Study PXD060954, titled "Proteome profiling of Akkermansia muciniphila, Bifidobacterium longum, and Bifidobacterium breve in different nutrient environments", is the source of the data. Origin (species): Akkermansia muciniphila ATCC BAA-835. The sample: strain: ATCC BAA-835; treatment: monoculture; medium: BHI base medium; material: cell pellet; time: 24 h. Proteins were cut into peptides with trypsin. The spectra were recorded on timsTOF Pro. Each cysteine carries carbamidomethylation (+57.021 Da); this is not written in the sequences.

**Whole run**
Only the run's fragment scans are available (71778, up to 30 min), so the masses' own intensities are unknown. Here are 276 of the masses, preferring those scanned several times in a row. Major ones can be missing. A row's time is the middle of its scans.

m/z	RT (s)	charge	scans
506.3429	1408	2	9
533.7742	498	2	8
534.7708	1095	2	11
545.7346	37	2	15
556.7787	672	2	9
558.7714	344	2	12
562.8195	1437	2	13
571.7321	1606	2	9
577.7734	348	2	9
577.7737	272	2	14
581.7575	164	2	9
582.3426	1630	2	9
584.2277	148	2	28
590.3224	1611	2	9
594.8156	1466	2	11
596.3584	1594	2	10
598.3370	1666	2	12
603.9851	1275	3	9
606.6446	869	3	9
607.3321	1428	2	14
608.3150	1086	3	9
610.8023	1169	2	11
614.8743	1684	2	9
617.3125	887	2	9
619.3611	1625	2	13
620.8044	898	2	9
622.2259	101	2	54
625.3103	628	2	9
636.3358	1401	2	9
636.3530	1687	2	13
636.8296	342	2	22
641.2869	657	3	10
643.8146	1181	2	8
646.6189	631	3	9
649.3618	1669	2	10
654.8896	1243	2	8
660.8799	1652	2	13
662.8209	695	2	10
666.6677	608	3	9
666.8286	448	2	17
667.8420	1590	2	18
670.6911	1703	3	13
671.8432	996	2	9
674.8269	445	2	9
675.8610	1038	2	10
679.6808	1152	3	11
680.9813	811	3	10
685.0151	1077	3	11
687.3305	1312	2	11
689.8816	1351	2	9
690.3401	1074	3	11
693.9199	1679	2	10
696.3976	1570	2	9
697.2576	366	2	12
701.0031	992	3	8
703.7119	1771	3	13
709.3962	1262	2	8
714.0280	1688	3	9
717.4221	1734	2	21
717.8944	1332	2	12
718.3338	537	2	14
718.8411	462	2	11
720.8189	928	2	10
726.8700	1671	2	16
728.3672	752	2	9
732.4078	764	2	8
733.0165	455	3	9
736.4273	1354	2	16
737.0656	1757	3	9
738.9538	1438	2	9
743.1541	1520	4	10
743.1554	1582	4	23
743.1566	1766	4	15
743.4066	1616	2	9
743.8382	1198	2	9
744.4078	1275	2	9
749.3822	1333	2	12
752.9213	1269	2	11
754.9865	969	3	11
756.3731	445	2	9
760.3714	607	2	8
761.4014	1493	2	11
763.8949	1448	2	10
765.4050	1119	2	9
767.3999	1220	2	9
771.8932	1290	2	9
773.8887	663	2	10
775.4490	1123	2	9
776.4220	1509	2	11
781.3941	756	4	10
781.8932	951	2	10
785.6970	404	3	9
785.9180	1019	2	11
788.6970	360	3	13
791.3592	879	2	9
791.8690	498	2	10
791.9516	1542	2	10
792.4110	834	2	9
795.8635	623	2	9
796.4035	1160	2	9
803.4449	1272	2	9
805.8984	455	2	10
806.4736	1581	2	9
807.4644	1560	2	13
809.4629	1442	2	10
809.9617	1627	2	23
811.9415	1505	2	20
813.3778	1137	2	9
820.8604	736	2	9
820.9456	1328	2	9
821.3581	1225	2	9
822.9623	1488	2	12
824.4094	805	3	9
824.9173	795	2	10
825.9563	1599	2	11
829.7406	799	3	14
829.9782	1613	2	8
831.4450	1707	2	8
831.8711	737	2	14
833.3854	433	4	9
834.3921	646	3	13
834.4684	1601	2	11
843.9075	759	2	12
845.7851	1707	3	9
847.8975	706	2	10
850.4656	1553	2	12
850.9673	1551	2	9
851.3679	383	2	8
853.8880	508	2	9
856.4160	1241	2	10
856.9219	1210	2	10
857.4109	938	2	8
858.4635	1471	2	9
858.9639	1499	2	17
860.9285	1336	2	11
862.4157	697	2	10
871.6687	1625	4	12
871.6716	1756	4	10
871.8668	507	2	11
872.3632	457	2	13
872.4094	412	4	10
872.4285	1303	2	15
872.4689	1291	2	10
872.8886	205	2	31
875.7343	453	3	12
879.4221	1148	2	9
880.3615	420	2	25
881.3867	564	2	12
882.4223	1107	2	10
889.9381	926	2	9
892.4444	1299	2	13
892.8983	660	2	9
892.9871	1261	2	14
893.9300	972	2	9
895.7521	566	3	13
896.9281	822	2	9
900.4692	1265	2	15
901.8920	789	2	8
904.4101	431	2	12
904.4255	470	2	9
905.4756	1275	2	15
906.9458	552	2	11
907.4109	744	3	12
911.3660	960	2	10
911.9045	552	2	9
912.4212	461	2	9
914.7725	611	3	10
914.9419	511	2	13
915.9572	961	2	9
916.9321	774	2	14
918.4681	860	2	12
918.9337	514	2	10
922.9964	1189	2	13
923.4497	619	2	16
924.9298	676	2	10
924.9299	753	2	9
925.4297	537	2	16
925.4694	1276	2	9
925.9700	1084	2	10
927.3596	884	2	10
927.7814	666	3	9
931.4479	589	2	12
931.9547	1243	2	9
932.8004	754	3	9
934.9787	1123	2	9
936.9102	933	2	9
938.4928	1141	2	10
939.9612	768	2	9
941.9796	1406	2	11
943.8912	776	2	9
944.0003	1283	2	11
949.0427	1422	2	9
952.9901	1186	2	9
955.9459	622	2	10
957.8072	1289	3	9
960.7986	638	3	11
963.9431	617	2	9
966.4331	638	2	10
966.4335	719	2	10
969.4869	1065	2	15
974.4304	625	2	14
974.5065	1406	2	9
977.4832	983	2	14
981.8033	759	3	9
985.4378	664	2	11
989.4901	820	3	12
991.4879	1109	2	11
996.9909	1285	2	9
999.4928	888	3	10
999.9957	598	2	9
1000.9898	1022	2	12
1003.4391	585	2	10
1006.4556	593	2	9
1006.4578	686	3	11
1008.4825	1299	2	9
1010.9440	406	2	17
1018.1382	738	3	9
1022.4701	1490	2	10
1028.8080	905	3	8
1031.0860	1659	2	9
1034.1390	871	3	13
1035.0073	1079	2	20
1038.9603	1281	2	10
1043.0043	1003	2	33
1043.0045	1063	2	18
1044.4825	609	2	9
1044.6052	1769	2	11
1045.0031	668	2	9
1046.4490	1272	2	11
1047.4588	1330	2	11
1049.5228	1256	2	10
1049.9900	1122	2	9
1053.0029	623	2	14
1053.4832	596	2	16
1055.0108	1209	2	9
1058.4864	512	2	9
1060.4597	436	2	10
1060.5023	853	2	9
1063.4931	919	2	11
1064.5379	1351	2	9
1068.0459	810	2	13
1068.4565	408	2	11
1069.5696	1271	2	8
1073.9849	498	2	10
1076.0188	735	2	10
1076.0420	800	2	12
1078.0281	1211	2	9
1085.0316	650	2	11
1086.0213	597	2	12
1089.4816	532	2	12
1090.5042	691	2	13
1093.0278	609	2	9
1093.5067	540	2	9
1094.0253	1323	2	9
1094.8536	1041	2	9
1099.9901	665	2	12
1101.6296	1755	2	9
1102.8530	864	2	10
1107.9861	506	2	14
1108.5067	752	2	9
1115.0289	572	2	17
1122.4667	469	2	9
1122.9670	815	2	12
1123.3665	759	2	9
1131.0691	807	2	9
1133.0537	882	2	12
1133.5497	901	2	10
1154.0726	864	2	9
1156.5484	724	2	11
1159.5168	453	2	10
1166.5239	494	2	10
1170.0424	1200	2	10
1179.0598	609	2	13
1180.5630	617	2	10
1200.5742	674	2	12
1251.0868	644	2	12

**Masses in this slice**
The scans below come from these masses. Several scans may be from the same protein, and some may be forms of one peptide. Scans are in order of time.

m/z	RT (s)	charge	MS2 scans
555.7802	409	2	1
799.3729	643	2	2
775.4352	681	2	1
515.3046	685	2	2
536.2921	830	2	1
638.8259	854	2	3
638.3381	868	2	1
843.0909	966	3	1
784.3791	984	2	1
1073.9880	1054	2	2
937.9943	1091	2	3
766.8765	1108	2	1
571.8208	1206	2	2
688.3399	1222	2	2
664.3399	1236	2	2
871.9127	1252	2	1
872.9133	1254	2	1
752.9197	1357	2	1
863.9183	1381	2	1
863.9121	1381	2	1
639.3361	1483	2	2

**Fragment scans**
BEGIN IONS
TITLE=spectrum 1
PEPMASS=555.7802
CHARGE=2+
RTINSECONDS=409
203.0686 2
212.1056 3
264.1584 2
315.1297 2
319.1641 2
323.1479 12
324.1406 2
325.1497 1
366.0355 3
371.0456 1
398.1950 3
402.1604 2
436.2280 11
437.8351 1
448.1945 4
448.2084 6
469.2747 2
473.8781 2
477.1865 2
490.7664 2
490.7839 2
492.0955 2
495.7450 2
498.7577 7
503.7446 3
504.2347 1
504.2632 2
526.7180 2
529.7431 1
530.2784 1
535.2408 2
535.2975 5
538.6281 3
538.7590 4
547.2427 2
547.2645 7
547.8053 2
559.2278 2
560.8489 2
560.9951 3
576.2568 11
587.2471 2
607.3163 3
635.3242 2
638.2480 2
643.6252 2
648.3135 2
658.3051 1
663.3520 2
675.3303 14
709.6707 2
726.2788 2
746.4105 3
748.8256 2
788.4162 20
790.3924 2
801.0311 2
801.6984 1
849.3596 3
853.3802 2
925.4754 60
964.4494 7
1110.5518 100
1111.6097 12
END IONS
Peptide matches:
  NAHLVQEGDK 99%
Assignments: int QEG 315.1297, y3 319.1641, b3 323.1479, b4 436.2280, y4 448.2084, y9(2+) 498.7577, b5 535.2975, prec-NH3(2+) 547.2645, y5-NH3 559.2278, y5 576.2568, y6-NH3 658.3051, b6 663.3520, y6 675.3303, y7 788.4162, y8 925.4754, b9 964.4494, prec 1110.5518

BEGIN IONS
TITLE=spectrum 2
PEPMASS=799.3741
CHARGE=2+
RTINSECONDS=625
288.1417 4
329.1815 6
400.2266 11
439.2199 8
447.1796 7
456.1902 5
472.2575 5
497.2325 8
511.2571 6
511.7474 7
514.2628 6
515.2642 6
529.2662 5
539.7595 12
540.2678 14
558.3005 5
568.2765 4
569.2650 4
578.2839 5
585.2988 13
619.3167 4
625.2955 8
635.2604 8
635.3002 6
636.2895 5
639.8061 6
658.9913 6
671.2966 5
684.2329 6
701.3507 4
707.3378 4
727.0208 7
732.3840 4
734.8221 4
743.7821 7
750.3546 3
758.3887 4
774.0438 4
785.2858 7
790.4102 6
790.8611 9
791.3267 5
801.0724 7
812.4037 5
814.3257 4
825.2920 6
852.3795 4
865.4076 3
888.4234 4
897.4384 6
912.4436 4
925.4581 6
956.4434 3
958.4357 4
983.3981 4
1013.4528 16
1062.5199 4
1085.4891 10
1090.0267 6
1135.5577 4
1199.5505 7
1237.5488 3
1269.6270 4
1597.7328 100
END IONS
Peptide matches:
  SGALANAGSYAGTDTNK 90%
Assignments: b4 329.1815, b5 400.2266, b6-NH3 497.2325, b6 514.2628, b7-NH3 568.2765, y5 578.2839, b7 585.2988, b8-NH3 625.2955, y6 635.3002, prec-NH3(2+) 790.8611, y8-NH3 852.3795, y9 956.4434, y10 1013.4528

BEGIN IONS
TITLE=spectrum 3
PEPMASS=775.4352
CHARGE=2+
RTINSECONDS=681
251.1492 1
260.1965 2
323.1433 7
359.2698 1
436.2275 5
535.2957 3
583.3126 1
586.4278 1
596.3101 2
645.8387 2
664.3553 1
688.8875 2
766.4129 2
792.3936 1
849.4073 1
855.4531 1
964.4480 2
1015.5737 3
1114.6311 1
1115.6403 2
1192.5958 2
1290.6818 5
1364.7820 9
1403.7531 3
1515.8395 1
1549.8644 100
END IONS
Compared with scan 1, this peptide measures about 439.31 Da heavier. The peaks in common include that scan's b3, b4, b5 and b9. Shifted by that mass: scan 1's y5 to 1015.5737 (y9 here), y6 to 1114.6311 (y10 here), y8 to 1364.7820 (y12 here).
Peptide matches:
  NAHLVQEGDKVVLK 99%
Assignments: y2 260.1965, b3 323.1433, y3 359.2698, b4 436.2275, b5 535.2957, y5 586.4278, b11(2+) 596.3101, b12(2+) 645.8387, b7 792.3936, b8 849.4073, b9 964.4480, y9 1015.5737, y10 1114.6311, y10 M+1 1115.6403, b12 1290.6818, y12 1364.7820, b13 1403.7531, prec 1549.8644

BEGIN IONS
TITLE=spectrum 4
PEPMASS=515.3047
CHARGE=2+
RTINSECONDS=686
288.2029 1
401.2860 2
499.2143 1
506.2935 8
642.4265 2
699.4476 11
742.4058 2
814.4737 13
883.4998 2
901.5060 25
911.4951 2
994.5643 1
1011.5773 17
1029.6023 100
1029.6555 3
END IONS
Peptide matches:
  KSDGQLILR 99%
Assignments: y2 288.2029, y3 401.2860, b5-NH3 499.2143, prec-H2O(2+) 506.2935, y5 642.4265, y6 699.4476, b7 742.4058, y7 814.4737, y8-H2O 883.4998, y8 901.5060, prec 1029.6023

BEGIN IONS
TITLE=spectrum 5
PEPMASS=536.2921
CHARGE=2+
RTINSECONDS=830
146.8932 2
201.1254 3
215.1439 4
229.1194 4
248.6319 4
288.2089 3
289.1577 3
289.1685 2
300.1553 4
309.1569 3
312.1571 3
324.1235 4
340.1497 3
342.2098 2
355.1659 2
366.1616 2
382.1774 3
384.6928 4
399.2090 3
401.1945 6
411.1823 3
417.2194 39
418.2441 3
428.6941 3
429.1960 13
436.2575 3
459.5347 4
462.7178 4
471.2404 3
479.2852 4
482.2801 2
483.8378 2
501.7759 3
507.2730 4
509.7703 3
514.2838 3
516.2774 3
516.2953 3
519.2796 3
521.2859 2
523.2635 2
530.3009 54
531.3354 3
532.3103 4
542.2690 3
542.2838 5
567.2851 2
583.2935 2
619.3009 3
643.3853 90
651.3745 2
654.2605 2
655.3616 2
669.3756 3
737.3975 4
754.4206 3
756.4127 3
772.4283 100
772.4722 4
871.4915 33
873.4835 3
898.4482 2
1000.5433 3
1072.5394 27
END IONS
Peptide matches:
  AEVELLQNR 99%
Assignments: int EV 229.1194, y2 289.1577, b3 300.1553, y3-H2O 399.2090, b4-H2O 411.1823, y3 417.2194, b4 429.1960, y7(2+) 436.2575, int EVEL 471.2404, a5 514.2838, y4 530.3009, b5 542.2838, y5 643.3853, b6 655.3616, y6-H2O 754.4206, y6 772.4283, y7 871.4915, y8 1000.5433

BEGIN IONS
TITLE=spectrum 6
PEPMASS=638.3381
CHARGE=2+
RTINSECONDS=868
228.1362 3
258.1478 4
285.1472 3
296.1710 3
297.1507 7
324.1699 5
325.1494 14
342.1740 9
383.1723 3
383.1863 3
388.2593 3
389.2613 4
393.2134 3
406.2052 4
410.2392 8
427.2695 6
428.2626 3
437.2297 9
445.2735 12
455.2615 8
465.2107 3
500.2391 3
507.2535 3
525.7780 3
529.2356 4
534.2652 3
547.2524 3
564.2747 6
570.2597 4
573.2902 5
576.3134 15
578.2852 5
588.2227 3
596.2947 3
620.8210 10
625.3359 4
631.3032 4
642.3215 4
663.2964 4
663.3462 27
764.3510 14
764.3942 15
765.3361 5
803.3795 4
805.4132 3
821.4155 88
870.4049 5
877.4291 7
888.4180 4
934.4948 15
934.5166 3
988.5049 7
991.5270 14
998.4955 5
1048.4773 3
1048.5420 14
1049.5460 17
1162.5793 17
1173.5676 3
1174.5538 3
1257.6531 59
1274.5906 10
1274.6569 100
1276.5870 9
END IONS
Peptide matches:
  LNGGLGTSMGLQK 99%
Assignments: b2 228.1362, y2-NH3 258.1478, b4-H2O 324.1699, b4-NH3 325.1494, b4 342.1740, y3 388.2593, y4 445.2735, b5 455.2615, y12-NH3(2+) 573.2902, y5 576.3134, b7-NH3 596.2947, y6 663.3462, y7 764.3942, y8 821.4155, b10-H2O 870.4049, b10 888.4180, y9 934.4948, y10 991.5270, y11 1048.5420, y11 M+1 1049.5460, y12 1162.5793

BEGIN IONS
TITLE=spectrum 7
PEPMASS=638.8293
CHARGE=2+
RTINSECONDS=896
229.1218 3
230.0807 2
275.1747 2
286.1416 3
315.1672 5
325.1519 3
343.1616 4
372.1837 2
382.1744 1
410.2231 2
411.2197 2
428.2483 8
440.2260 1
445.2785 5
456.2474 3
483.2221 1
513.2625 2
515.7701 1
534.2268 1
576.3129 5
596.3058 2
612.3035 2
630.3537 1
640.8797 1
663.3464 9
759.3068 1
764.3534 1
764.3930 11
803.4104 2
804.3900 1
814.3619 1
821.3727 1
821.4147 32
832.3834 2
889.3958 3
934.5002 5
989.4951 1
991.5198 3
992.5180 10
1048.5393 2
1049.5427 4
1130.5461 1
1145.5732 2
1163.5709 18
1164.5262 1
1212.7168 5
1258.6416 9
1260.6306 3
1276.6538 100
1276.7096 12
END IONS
Compared with scan 6, the neutral mass is about 0.98 Da heavier. Shared peaks include scan 6's y4, y5, y6, y7, y8, y9, y10 and y11. Shifted by that mass: that scan's b2 to 229.1218, b4 to 343.1616, b5 to 456.2474, b10 to 889.3958, y12 to 1163.5709.
Peptide matches:
  LN(deam)GGLGTSMGLQK 99%
Assignments: b2 229.1218, y2 275.1747, b3 286.1416, a4 315.1672, b4-H2O 325.1519, b4 343.1616, y8(2+) 411.2197, y4-NH3 428.2483, y4 445.2785, b5 456.2474, b6 513.2625, y11-H2O(2+) 515.7701, y5 576.3129, b7-H2O 596.3058, y6 663.3464, y7 764.3930, y8-H2O 803.4104, y8-NH3 804.3900, b9-H2O 814.3619, y8 821.4147, b9 832.3834, b10 889.3958, y9 934.5002, y10 991.5198, y11 1048.5393, b12 1130.5461, y12-H2O 1145.5732, y12 1163.5709, prec 1276.6538

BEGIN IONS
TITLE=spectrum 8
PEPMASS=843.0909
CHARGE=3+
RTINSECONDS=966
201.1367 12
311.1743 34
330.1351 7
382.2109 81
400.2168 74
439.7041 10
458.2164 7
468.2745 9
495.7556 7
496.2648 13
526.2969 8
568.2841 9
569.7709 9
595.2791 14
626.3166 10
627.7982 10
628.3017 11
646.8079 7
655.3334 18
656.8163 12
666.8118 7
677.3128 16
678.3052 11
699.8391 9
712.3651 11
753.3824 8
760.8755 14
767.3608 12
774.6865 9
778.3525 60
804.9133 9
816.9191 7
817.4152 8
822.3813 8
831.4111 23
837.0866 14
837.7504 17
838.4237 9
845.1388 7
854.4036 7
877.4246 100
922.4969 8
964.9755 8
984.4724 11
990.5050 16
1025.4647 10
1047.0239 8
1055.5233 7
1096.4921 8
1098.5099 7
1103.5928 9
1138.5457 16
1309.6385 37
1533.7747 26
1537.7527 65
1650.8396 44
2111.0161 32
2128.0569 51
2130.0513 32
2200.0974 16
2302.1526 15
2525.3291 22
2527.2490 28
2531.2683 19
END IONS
Peptide matches:
  NLTAPGTGPGQTGTGNLIVTNTAEDK 90%
Assignments: b3-H2O 311.1743, b4-H2O 382.2109, b4 400.2168, y9(2+) 495.7556, b7 655.3334, y6 677.3128, b8 712.3651, y7 778.3525, y16(2+) 831.4111, prec-H2O(3+) 837.0866, y8 877.4246, y9 990.5050, y22-H2O(2+) 1055.5233, y10 1103.5928, y15 1533.7747, b17 1537.7527, b18 1650.8396, y22-NH3 2111.0161, y22 2128.0569, prec 2527.2490

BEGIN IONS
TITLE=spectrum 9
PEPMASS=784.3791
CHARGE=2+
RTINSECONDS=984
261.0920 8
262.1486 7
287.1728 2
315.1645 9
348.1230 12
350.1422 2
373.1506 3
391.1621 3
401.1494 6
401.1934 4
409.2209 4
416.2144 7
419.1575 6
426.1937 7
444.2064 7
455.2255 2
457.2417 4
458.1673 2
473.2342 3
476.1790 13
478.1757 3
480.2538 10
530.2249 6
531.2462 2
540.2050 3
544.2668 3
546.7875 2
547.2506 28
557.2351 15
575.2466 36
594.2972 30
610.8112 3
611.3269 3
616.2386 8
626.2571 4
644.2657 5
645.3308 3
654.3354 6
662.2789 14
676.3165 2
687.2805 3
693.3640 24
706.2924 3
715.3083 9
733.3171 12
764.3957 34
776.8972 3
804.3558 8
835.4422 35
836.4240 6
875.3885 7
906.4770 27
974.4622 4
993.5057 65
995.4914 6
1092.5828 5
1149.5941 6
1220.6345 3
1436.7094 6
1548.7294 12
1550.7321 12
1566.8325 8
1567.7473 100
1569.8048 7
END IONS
Peptide matches:
  MESAGVSAAAVNAFSR 99%
Assignments: b2 261.0920, y2 262.1486, int SAGV 315.1645, b3 348.1230, a4 391.1621, b4-H2O 401.1494, y3 409.2209, b4 419.1575, b5-H2O 458.1673, b5 476.1790, y4 480.2538, y11(2+) 546.7875, a6 547.2506, b6-H2O 557.2351, b6 575.2466, y5 594.2972, b7-H2O 644.2657, y14-H2O(2+) 645.3308, y14(2+) 654.3354, b7 662.2789, y6 693.3640, b8-H2O 715.3083, b8 733.3171, y7 764.3957, b9 804.3558, y8 835.4422, b10 875.3885, y9 906.4770, b11 974.4622, y10 993.5057, y11 1092.5828, y12 1149.5941, y13 1220.6345, y15 1436.7094, prec 1567.7473

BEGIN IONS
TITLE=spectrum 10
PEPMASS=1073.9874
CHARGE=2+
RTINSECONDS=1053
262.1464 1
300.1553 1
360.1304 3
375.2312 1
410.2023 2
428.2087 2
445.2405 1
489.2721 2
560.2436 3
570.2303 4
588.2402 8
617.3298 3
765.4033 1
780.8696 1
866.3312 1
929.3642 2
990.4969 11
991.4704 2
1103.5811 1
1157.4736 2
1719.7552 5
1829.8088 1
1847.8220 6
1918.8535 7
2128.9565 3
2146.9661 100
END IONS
Peptide matches:
  EVAQCPDEDIPEFQNISR 99%
Assignments: y2 262.1464, b3 300.1553, int AQC 360.1304, y3 375.2312, b4-H2O 410.2023, b4 428.2087, y4 489.2721, a5 560.2436, b5-H2O 570.2303, b5 588.2402, y5 617.3298, b8 929.3642, y8 990.4969, y9 1103.5811, b10 1157.4736, y14 1719.7552, y15-H2O 1829.8088, y15 1847.8220, y16 1918.8535, prec 2146.9661

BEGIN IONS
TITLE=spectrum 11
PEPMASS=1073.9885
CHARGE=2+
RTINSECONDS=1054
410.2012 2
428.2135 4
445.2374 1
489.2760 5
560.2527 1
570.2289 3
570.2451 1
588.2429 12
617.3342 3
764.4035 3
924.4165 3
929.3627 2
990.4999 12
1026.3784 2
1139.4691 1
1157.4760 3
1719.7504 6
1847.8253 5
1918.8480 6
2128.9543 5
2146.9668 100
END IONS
Same precursor as scan 10 and at about the same time. Recurring here: scan 10's b8, b10, y4, y5, y8, y14, y15 and y16.
Peptide matches:
  EVAQCPDEDIPEFQNISR 99%
Assignments: b4-H2O 410.2012, b4 428.2135, y4 489.2760, b5-H2O 570.2289, b5 588.2429, y5 617.3342, y6 764.4035, y15(2+) 924.4165, b8 929.3627, y8 990.4999, b9-H2O 1026.3784, b10-H2O 1139.4691, b10 1157.4760, y14 1719.7504, y15 1847.8253, y16 1918.8480, prec 2146.9668

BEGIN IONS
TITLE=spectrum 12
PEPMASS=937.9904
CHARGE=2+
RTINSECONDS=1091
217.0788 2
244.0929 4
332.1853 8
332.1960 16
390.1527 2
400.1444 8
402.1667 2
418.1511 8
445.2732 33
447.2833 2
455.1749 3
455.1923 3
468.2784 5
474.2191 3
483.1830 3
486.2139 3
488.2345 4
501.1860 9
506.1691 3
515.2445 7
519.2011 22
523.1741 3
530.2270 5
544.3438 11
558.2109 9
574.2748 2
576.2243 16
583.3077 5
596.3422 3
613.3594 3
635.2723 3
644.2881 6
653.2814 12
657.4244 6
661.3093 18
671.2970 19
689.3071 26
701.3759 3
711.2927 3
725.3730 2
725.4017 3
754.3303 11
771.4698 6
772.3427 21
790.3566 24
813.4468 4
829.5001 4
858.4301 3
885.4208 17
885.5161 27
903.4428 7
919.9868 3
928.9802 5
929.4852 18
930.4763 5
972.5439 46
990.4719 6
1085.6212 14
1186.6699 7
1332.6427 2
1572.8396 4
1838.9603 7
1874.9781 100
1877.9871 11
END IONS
Peptide matches:
  SSGADTGLTISGGNLVLQGK 99%
Assignments: int GAD 244.0929, y3 332.1960, b5-H2O 400.1444, b5 418.1511, y4 445.2732, b6-H2O 501.1860, b6 519.2011, y5 544.3438, b7-H2O 558.2109, b7 576.2243, y6 657.4244, a8 661.3093, b8-H2O 671.2970, b8 689.3071, y7 771.4698, b9-H2O 772.3427, b9 790.3566, y17-H2O(2+) 813.4468, b10-H2O 885.4208, y9 885.5161, b10 903.4428, prec-H2O(2+) 928.9802, prec-NH3(2+) 929.4852, y10 972.5439, b11 990.4719, y11 1085.6212, y12 1186.6699, y16 1572.8396, prec 1874.9781

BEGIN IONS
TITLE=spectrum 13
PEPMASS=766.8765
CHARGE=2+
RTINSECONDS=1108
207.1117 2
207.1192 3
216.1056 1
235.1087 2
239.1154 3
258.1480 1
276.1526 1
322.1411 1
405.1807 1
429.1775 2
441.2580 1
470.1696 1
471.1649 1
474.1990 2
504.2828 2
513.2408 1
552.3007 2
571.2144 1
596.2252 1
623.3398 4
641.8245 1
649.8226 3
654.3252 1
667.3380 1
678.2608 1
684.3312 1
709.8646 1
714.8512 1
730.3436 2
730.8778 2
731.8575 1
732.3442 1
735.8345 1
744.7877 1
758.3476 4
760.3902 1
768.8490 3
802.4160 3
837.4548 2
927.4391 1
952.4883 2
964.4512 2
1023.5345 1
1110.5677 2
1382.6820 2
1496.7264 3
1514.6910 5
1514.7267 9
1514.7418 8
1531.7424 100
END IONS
Peptide matches:
  SFSTSADTLAYLEK 90%
Assignments: a2 207.1117, b2 235.1087, y2-H2O 258.1480, y2 276.1526, b3 322.1411, b4-H2O 405.1807, y4 552.3007, y5 623.3398, y12(2+) 649.8226, b7-H2O 678.2608, y13-NH3(2+) 714.8512, y8 952.4883, y9 1023.5345, y10 1110.5677

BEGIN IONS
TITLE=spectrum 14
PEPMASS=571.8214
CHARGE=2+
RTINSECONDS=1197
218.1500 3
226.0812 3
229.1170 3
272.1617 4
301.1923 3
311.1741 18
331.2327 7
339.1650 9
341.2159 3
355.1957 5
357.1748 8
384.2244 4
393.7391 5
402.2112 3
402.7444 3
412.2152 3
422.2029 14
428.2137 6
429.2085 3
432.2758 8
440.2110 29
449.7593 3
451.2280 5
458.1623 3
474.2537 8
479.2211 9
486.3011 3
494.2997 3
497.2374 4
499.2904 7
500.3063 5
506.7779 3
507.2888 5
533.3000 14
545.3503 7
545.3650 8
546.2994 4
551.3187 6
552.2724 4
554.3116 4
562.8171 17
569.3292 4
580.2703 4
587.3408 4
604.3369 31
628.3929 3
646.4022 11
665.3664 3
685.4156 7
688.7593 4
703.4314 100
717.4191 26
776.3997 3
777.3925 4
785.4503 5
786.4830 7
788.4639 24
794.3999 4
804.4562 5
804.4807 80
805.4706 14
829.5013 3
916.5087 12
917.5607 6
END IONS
Peptide matches:
  AN(-nh3)GLTGTLTLAK 70%
  something unlisted 30%
Assignments: y2 218.1500, b3 226.0812, int GLT 272.1617, y3 331.2327, b4 339.1650, y8-H2O(2+) 393.7391, y8(2+) 402.7444, a5 412.2152, b5-H2O 422.2029, y4 432.2758, b5 440.2110, b6-H2O 479.2211, b6 497.2374, y5 545.3650, prec-H2O(2+) 562.8171, b7-H2O 580.2703, y6-H2O 628.3929, y6 646.4022, y7-H2O 685.4156, y7 703.4314, b9-H2O 794.3999, y8 804.4807, y9 917.5607

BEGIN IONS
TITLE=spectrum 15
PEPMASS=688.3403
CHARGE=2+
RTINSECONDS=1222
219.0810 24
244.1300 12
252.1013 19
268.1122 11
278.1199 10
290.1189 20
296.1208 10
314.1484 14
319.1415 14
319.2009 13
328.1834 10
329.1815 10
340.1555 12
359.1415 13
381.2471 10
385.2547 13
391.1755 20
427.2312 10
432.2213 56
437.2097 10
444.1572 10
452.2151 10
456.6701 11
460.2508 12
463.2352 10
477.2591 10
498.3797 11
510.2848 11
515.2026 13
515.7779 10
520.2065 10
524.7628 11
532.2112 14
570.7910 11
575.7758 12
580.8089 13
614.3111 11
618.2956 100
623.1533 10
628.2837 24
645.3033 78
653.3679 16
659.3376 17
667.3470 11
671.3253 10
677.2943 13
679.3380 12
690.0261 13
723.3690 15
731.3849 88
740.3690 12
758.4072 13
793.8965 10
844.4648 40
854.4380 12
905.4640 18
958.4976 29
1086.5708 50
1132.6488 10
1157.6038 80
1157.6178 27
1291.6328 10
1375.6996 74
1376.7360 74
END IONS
Peptide matches:
  SMAGANLLWDAAR 99%
Assignments: b2 219.0810, b3 290.1189, int AGAN 314.1484, y4 432.2213, b6 532.2112, y11-NH3(2+) 570.7910, y5 618.2956, b7-NH3 628.2837, b7 645.3033, prec-H2O(2+) 679.3380, y6 731.3849, b8-H2O 740.3690, y7 844.4648, y8 958.4976, y10 1086.5708, y11 1157.6038

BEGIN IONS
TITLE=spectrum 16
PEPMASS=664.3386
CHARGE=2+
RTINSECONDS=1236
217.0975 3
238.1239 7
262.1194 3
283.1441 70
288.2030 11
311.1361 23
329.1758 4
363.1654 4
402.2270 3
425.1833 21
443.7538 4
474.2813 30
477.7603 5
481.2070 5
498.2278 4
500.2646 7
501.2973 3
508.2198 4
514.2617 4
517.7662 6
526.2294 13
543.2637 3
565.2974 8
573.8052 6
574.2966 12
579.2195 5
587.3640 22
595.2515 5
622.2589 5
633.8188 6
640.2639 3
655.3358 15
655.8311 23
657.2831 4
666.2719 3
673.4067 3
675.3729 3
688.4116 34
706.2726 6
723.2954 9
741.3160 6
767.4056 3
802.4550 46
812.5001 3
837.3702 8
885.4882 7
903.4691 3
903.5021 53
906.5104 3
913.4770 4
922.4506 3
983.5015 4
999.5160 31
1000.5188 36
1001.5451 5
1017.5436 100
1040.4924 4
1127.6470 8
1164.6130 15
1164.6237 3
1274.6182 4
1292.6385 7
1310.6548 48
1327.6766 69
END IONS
Peptide matches:
  YFNTNTLWIR 99%
Assignments: int FN 262.1194, a2 283.1441, y2 288.2030, b2 311.1361, int FNT 363.1654, b3 425.1833, y3 474.2813, y8-H2O(2+) 500.2646, b4-H2O 508.2198, b4 526.2294, y9-H2O(2+) 573.8052, y9-NH3(2+) 574.2966, y4 587.3640, b5-H2O 622.2589, b5 640.2639, prec-H2O(2+) 655.3358, prec-NH3(2+) 655.8311, y5 688.4116, b6 741.3160, y6 802.4550, b7-NH3 837.3702, y7-H2O 885.4882, y7 903.5021, y8-NH3 1000.5188, y8 1017.5436, b8 1040.4924, y9 1164.6130, prec 1327.6766

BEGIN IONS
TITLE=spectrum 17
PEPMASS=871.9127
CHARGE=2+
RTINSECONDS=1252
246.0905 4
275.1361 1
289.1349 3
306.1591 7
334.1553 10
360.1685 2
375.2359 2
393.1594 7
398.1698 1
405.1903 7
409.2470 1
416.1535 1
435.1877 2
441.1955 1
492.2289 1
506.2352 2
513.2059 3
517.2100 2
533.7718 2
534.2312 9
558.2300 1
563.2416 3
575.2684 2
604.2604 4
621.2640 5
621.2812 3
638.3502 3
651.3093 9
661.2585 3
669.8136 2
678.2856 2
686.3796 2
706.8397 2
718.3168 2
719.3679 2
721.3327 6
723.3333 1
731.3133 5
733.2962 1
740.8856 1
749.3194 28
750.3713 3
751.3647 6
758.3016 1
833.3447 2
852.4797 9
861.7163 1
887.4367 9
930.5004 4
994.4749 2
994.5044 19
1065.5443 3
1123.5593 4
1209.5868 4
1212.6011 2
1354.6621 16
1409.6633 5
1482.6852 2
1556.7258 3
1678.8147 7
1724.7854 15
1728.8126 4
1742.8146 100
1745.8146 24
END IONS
Peptide matches:
  WFAESGAPFVM(ox)EVTR 99%
Assignments: a2 306.1591, b2 334.1553, y3 375.2359, b3 405.1903, int FAES 435.1877, a4 506.2352, b4 534.2312, b5 621.2640, y5 651.3093, y12(2+) 669.8136, b6 678.2856, y6-CH4SO 686.3796, b7-H2O 731.3133, b7 749.3194, y6 750.3713, y8-CH4SO 930.5004, y8 994.5044, y9 1065.5443, y11 1209.5868, y13 1409.6633, y14 1556.7258, prec 1742.8146

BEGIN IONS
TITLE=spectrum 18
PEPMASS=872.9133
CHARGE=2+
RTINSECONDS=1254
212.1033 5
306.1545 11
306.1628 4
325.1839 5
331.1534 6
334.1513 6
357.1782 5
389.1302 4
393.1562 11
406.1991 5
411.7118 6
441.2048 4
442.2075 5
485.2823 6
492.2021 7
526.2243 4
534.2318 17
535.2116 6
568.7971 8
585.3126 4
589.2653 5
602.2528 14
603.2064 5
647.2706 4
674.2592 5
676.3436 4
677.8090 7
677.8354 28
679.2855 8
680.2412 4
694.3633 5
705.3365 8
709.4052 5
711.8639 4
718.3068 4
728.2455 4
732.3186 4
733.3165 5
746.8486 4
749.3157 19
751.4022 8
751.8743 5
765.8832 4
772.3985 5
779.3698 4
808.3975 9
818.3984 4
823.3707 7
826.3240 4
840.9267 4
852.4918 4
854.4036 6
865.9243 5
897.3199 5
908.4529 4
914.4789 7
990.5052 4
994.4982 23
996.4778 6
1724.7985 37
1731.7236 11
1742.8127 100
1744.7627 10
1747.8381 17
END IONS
Peptide matches: unidentified

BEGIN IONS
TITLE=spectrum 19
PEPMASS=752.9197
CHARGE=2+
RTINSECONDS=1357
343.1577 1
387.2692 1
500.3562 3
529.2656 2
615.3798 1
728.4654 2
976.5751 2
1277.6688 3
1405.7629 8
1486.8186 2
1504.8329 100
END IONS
Peptide matches:
  VKGEDTFLDLIVR 99%
Assignments: y3 387.2692, y4 500.3562, b5 529.2656, y5 615.3798, y6 728.4654, y8 976.5751, y11 1277.6688, y12 1405.7629, prec 1504.8329

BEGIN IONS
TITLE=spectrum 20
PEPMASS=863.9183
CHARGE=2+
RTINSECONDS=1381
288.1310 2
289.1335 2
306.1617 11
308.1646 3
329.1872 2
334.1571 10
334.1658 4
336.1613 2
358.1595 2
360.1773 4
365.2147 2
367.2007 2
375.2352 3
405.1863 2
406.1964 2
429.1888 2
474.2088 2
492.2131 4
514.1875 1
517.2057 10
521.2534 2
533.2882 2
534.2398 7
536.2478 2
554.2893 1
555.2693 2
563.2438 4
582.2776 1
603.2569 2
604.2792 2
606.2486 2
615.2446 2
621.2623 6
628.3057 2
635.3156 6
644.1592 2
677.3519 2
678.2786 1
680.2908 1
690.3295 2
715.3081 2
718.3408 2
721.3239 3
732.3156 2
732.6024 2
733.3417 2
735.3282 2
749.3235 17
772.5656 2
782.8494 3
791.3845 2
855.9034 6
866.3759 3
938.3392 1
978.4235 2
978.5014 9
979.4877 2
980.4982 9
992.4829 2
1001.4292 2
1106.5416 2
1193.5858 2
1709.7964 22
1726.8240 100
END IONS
Against scan 17, the neutral mass is about 15.99 Da lighter. The peaks in common include that scan's b2, b3, b4, b5, b6, b7 and y3. Shifted by that mass: scan 17's y5 to 635.3156, y8 to 978.5014, y11 to 1193.5858.
Peptide matches:
  WFAESGAPFVMEVTR 99%
Assignments: a2 306.1617, b2 334.1571, y3 375.2352, b3 405.1863, b4 534.2398, b5-H2O 603.2569, int PFVME 604.2792, b5 621.2623, y5 635.3156, b6 678.2786, a7 721.3239, b7 749.3235, y8 978.5014, y10 1106.5416, y11 1193.5858, prec 1726.8240

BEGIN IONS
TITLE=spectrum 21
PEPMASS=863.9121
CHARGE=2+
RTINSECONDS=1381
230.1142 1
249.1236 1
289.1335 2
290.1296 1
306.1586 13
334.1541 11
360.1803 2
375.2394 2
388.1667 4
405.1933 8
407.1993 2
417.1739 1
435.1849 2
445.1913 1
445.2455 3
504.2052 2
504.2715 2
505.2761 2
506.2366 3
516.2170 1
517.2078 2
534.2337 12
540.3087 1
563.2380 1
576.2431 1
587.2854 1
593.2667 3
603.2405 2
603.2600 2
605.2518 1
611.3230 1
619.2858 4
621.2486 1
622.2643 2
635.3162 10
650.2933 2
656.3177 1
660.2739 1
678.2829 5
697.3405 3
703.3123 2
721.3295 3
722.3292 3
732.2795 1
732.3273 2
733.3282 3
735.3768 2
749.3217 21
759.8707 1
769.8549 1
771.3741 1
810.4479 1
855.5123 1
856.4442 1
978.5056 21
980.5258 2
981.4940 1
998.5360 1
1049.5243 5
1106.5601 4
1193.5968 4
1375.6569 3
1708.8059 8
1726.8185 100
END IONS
Same precursor as scan 20 and at about the same time. Shared peaks include scan 20's b4, b6, b7, y3, y5, y8, y10 and y11.
Peptide matches:
  WFAESGAPFVMEVTR 99%
Assignments: a2 306.1586, b2 334.1541, y3 375.2394, b3 405.1933, int FAES 435.1849, y4 504.2715, a4 506.2366, b4-H2O 516.2170, b4 534.2337, b5-H2O 603.2600, y5 635.3162, a6 650.2933, b6-H2O 660.2739, b6 678.2829, y13(2+) 697.3405, a7 721.3295, b7 749.3217, y8 978.5056, y10 1106.5601, y11 1193.5968, y13-H2O 1375.6569, prec 1726.8185

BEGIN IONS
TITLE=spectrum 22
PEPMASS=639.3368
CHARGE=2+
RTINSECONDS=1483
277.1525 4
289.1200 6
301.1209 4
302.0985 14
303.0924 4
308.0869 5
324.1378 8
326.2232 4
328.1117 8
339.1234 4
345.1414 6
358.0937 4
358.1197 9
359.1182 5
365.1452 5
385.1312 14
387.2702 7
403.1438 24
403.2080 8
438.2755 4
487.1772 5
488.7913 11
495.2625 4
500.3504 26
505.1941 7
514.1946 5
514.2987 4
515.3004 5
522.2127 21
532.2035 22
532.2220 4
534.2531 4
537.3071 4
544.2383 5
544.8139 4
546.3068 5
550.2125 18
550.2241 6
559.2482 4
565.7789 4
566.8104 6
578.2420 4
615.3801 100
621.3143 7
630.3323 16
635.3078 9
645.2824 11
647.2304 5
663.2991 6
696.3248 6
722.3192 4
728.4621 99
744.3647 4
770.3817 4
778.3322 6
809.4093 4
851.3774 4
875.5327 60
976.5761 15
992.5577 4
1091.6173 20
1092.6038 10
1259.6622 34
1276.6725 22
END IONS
Against scan 19, this peptide measures about 227.17 Da lighter. Recurring here: that scan's y3, y4, y5, y6 and y8. Moved by the same mass: scan 19's b5 to 302.0985 (b3 here).
Peptide matches:
  GEDTFLDLIVR 99%
Assignments: b3 302.0985, b4-H2O 385.1312, y3 387.2702, b4 403.1438, y7(2+) 438.2755, y8(2+) 488.7913, y4 500.3504, b5-H2O 532.2035, y9-H2O(2+) 537.3071, y9(2+) 546.3068, b5 550.2125, y5 615.3801, prec-H2O(2+) 630.3323, b6-H2O 645.2824, b6 663.2991, y6 728.4621, b7 778.3322, y7 875.5327, y8 976.5761, y9 1091.6173

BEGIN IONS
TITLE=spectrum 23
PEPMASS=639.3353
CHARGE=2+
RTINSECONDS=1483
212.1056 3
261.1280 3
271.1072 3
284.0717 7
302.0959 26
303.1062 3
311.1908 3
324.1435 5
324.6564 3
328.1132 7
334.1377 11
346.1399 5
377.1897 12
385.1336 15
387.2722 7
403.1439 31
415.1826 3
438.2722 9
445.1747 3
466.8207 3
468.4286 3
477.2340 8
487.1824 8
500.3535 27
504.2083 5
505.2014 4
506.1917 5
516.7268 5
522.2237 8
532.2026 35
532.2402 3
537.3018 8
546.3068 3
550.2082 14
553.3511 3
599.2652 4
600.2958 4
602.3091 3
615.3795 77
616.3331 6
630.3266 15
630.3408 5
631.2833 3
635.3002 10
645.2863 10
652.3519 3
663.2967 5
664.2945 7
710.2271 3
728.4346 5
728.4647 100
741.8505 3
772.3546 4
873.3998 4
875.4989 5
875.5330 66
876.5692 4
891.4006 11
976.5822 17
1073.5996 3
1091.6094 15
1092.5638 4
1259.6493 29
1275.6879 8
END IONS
Same precursor as scan 22 and at about the same time. Shared peaks include scan 22's y4, y5, y6, y7, y7(2+), y8, y9 and y9(2+).
Peptide matches:
  GEDTFLDLIVR 90%
Assignments: b3 302.0959, b4-H2O 385.1336, y3 387.2722, b4 403.1439, y7(2+) 438.2722, int DTFL 477.2340, y4 500.3535, b5-H2O 532.2026, y9-H2O(2+) 537.3018, y9(2+) 546.3068, b5 550.2082, y10-NH3(2+) 602.3091, y5 615.3795, prec-H2O(2+) 630.3408, a6 635.3002, b6-H2O 645.2863, b6 663.2967, y6 728.4647, b8-H2O 873.3998, y7 875.5330, b8 891.4006, y8 976.5822, y9-H2O 1073.5996, y9 1091.6094

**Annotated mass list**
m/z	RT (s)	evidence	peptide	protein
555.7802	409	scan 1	NAHLVQEGDK	Outer membrane autotransporter barrel domain protein (B2UPE4)
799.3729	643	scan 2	SGALANAGSYAGTDTNK	Outer membrane autotransporter barrel domain protein (B2UPE4)
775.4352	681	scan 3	NAHLVQEGDKVVLK	Outer membrane autotransporter barrel domain protein (B2UPE4)
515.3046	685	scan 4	KSDGQLILR	UTP--glucose-1-phosphate uridylyltransferase (B2UMK3)
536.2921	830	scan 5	AEVELLQNR	UTP--glucose-1-phosphate uridylyltransferase (B2UMK3)
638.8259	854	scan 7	LN(deam)GGLGTSMGLQK	UTP--glucose-1-phosphate uridylyltransferase (B2UMK3)
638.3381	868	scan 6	LNGGLGTSMGLQK	UTP--glucose-1-phosphate uridylyltransferase (B2UMK3)
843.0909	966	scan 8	NLTAPGTGPGQTGTGNLIVTNTAEDK	Outer membrane autotransporter barrel domain protein (B2UPE4)
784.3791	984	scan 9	MESAGVSAAAVNAFSR	UTP--glucose-1-phosphate uridylyltransferase (B2UMK3)
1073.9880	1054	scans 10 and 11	EVAQCPDEDIPEFQNISR	UTP--glucose-1-phosphate uridylyltransferase (B2UMK3)
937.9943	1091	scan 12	SSGADTGLTISGGNLVLQGK	Outer membrane autotransporter barrel domain protein (B2UPE4)
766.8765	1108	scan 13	SFSTSADTLAYLEK	UTP--glucose-1-phosphate uridylyltransferase (B2UMK3)
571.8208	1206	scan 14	AN(-nh3)GLTGTLTLAK (uncertain)	Outer membrane autotransporter barrel domain protein (B2UPE4), if the peptide is right
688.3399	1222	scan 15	SMAGANLLWDAAR	Outer membrane autotransporter barrel domain protein (B2UPE4)
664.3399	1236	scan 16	YFNTNTLWIR	UTP--glucose-1-phosphate uridylyltransferase (B2UMK3)
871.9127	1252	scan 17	WFAESGAPFVM(ox)EVTR	UTP--glucose-1-phosphate uridylyltransferase (B2UMK3)
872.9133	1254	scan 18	unlabelled	-
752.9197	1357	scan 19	VKGEDTFLDLIVR	UTP--glucose-1-phosphate uridylyltransferase (B2UMK3)
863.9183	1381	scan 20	WFAESGAPFVMEVTR	UTP--glucose-1-phosphate uridylyltransferase (B2UMK3)
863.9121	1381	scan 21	WFAESGAPFVMEVTR	UTP--glucose-1-phosphate uridylyltransferase (B2UMK3)
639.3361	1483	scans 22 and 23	GEDTFLDLIVR	UTP--glucose-1-phosphate uridylyltransferase (B2UMK3)

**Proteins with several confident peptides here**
- Scans 1, 2, 3, 8, 12 and 15: 6 peptides of Outer membrane autotransporter barrel domain protein (Amuc_0584, B2UPE4). These scans cover residues 1293-1309, 1512-1537, 1756-1775, 1902-1915 and 1933-1945 of its 2302 residues. Scan 14 may belong here too.
- Scans 4, 5, 6, 7, 9, 10, 11, 13, 16, 17, 19, 20, 21, 22 and 23: 10 peptides of UTP--glucose-1-phosphate uridylyltransferase (Amuc_1741, B2UMK3). These scans cover residues 11-26, 76-88, 95-107, 127-140, 150-158, 228-242, 257-283 and 286-295 of its 461 residues.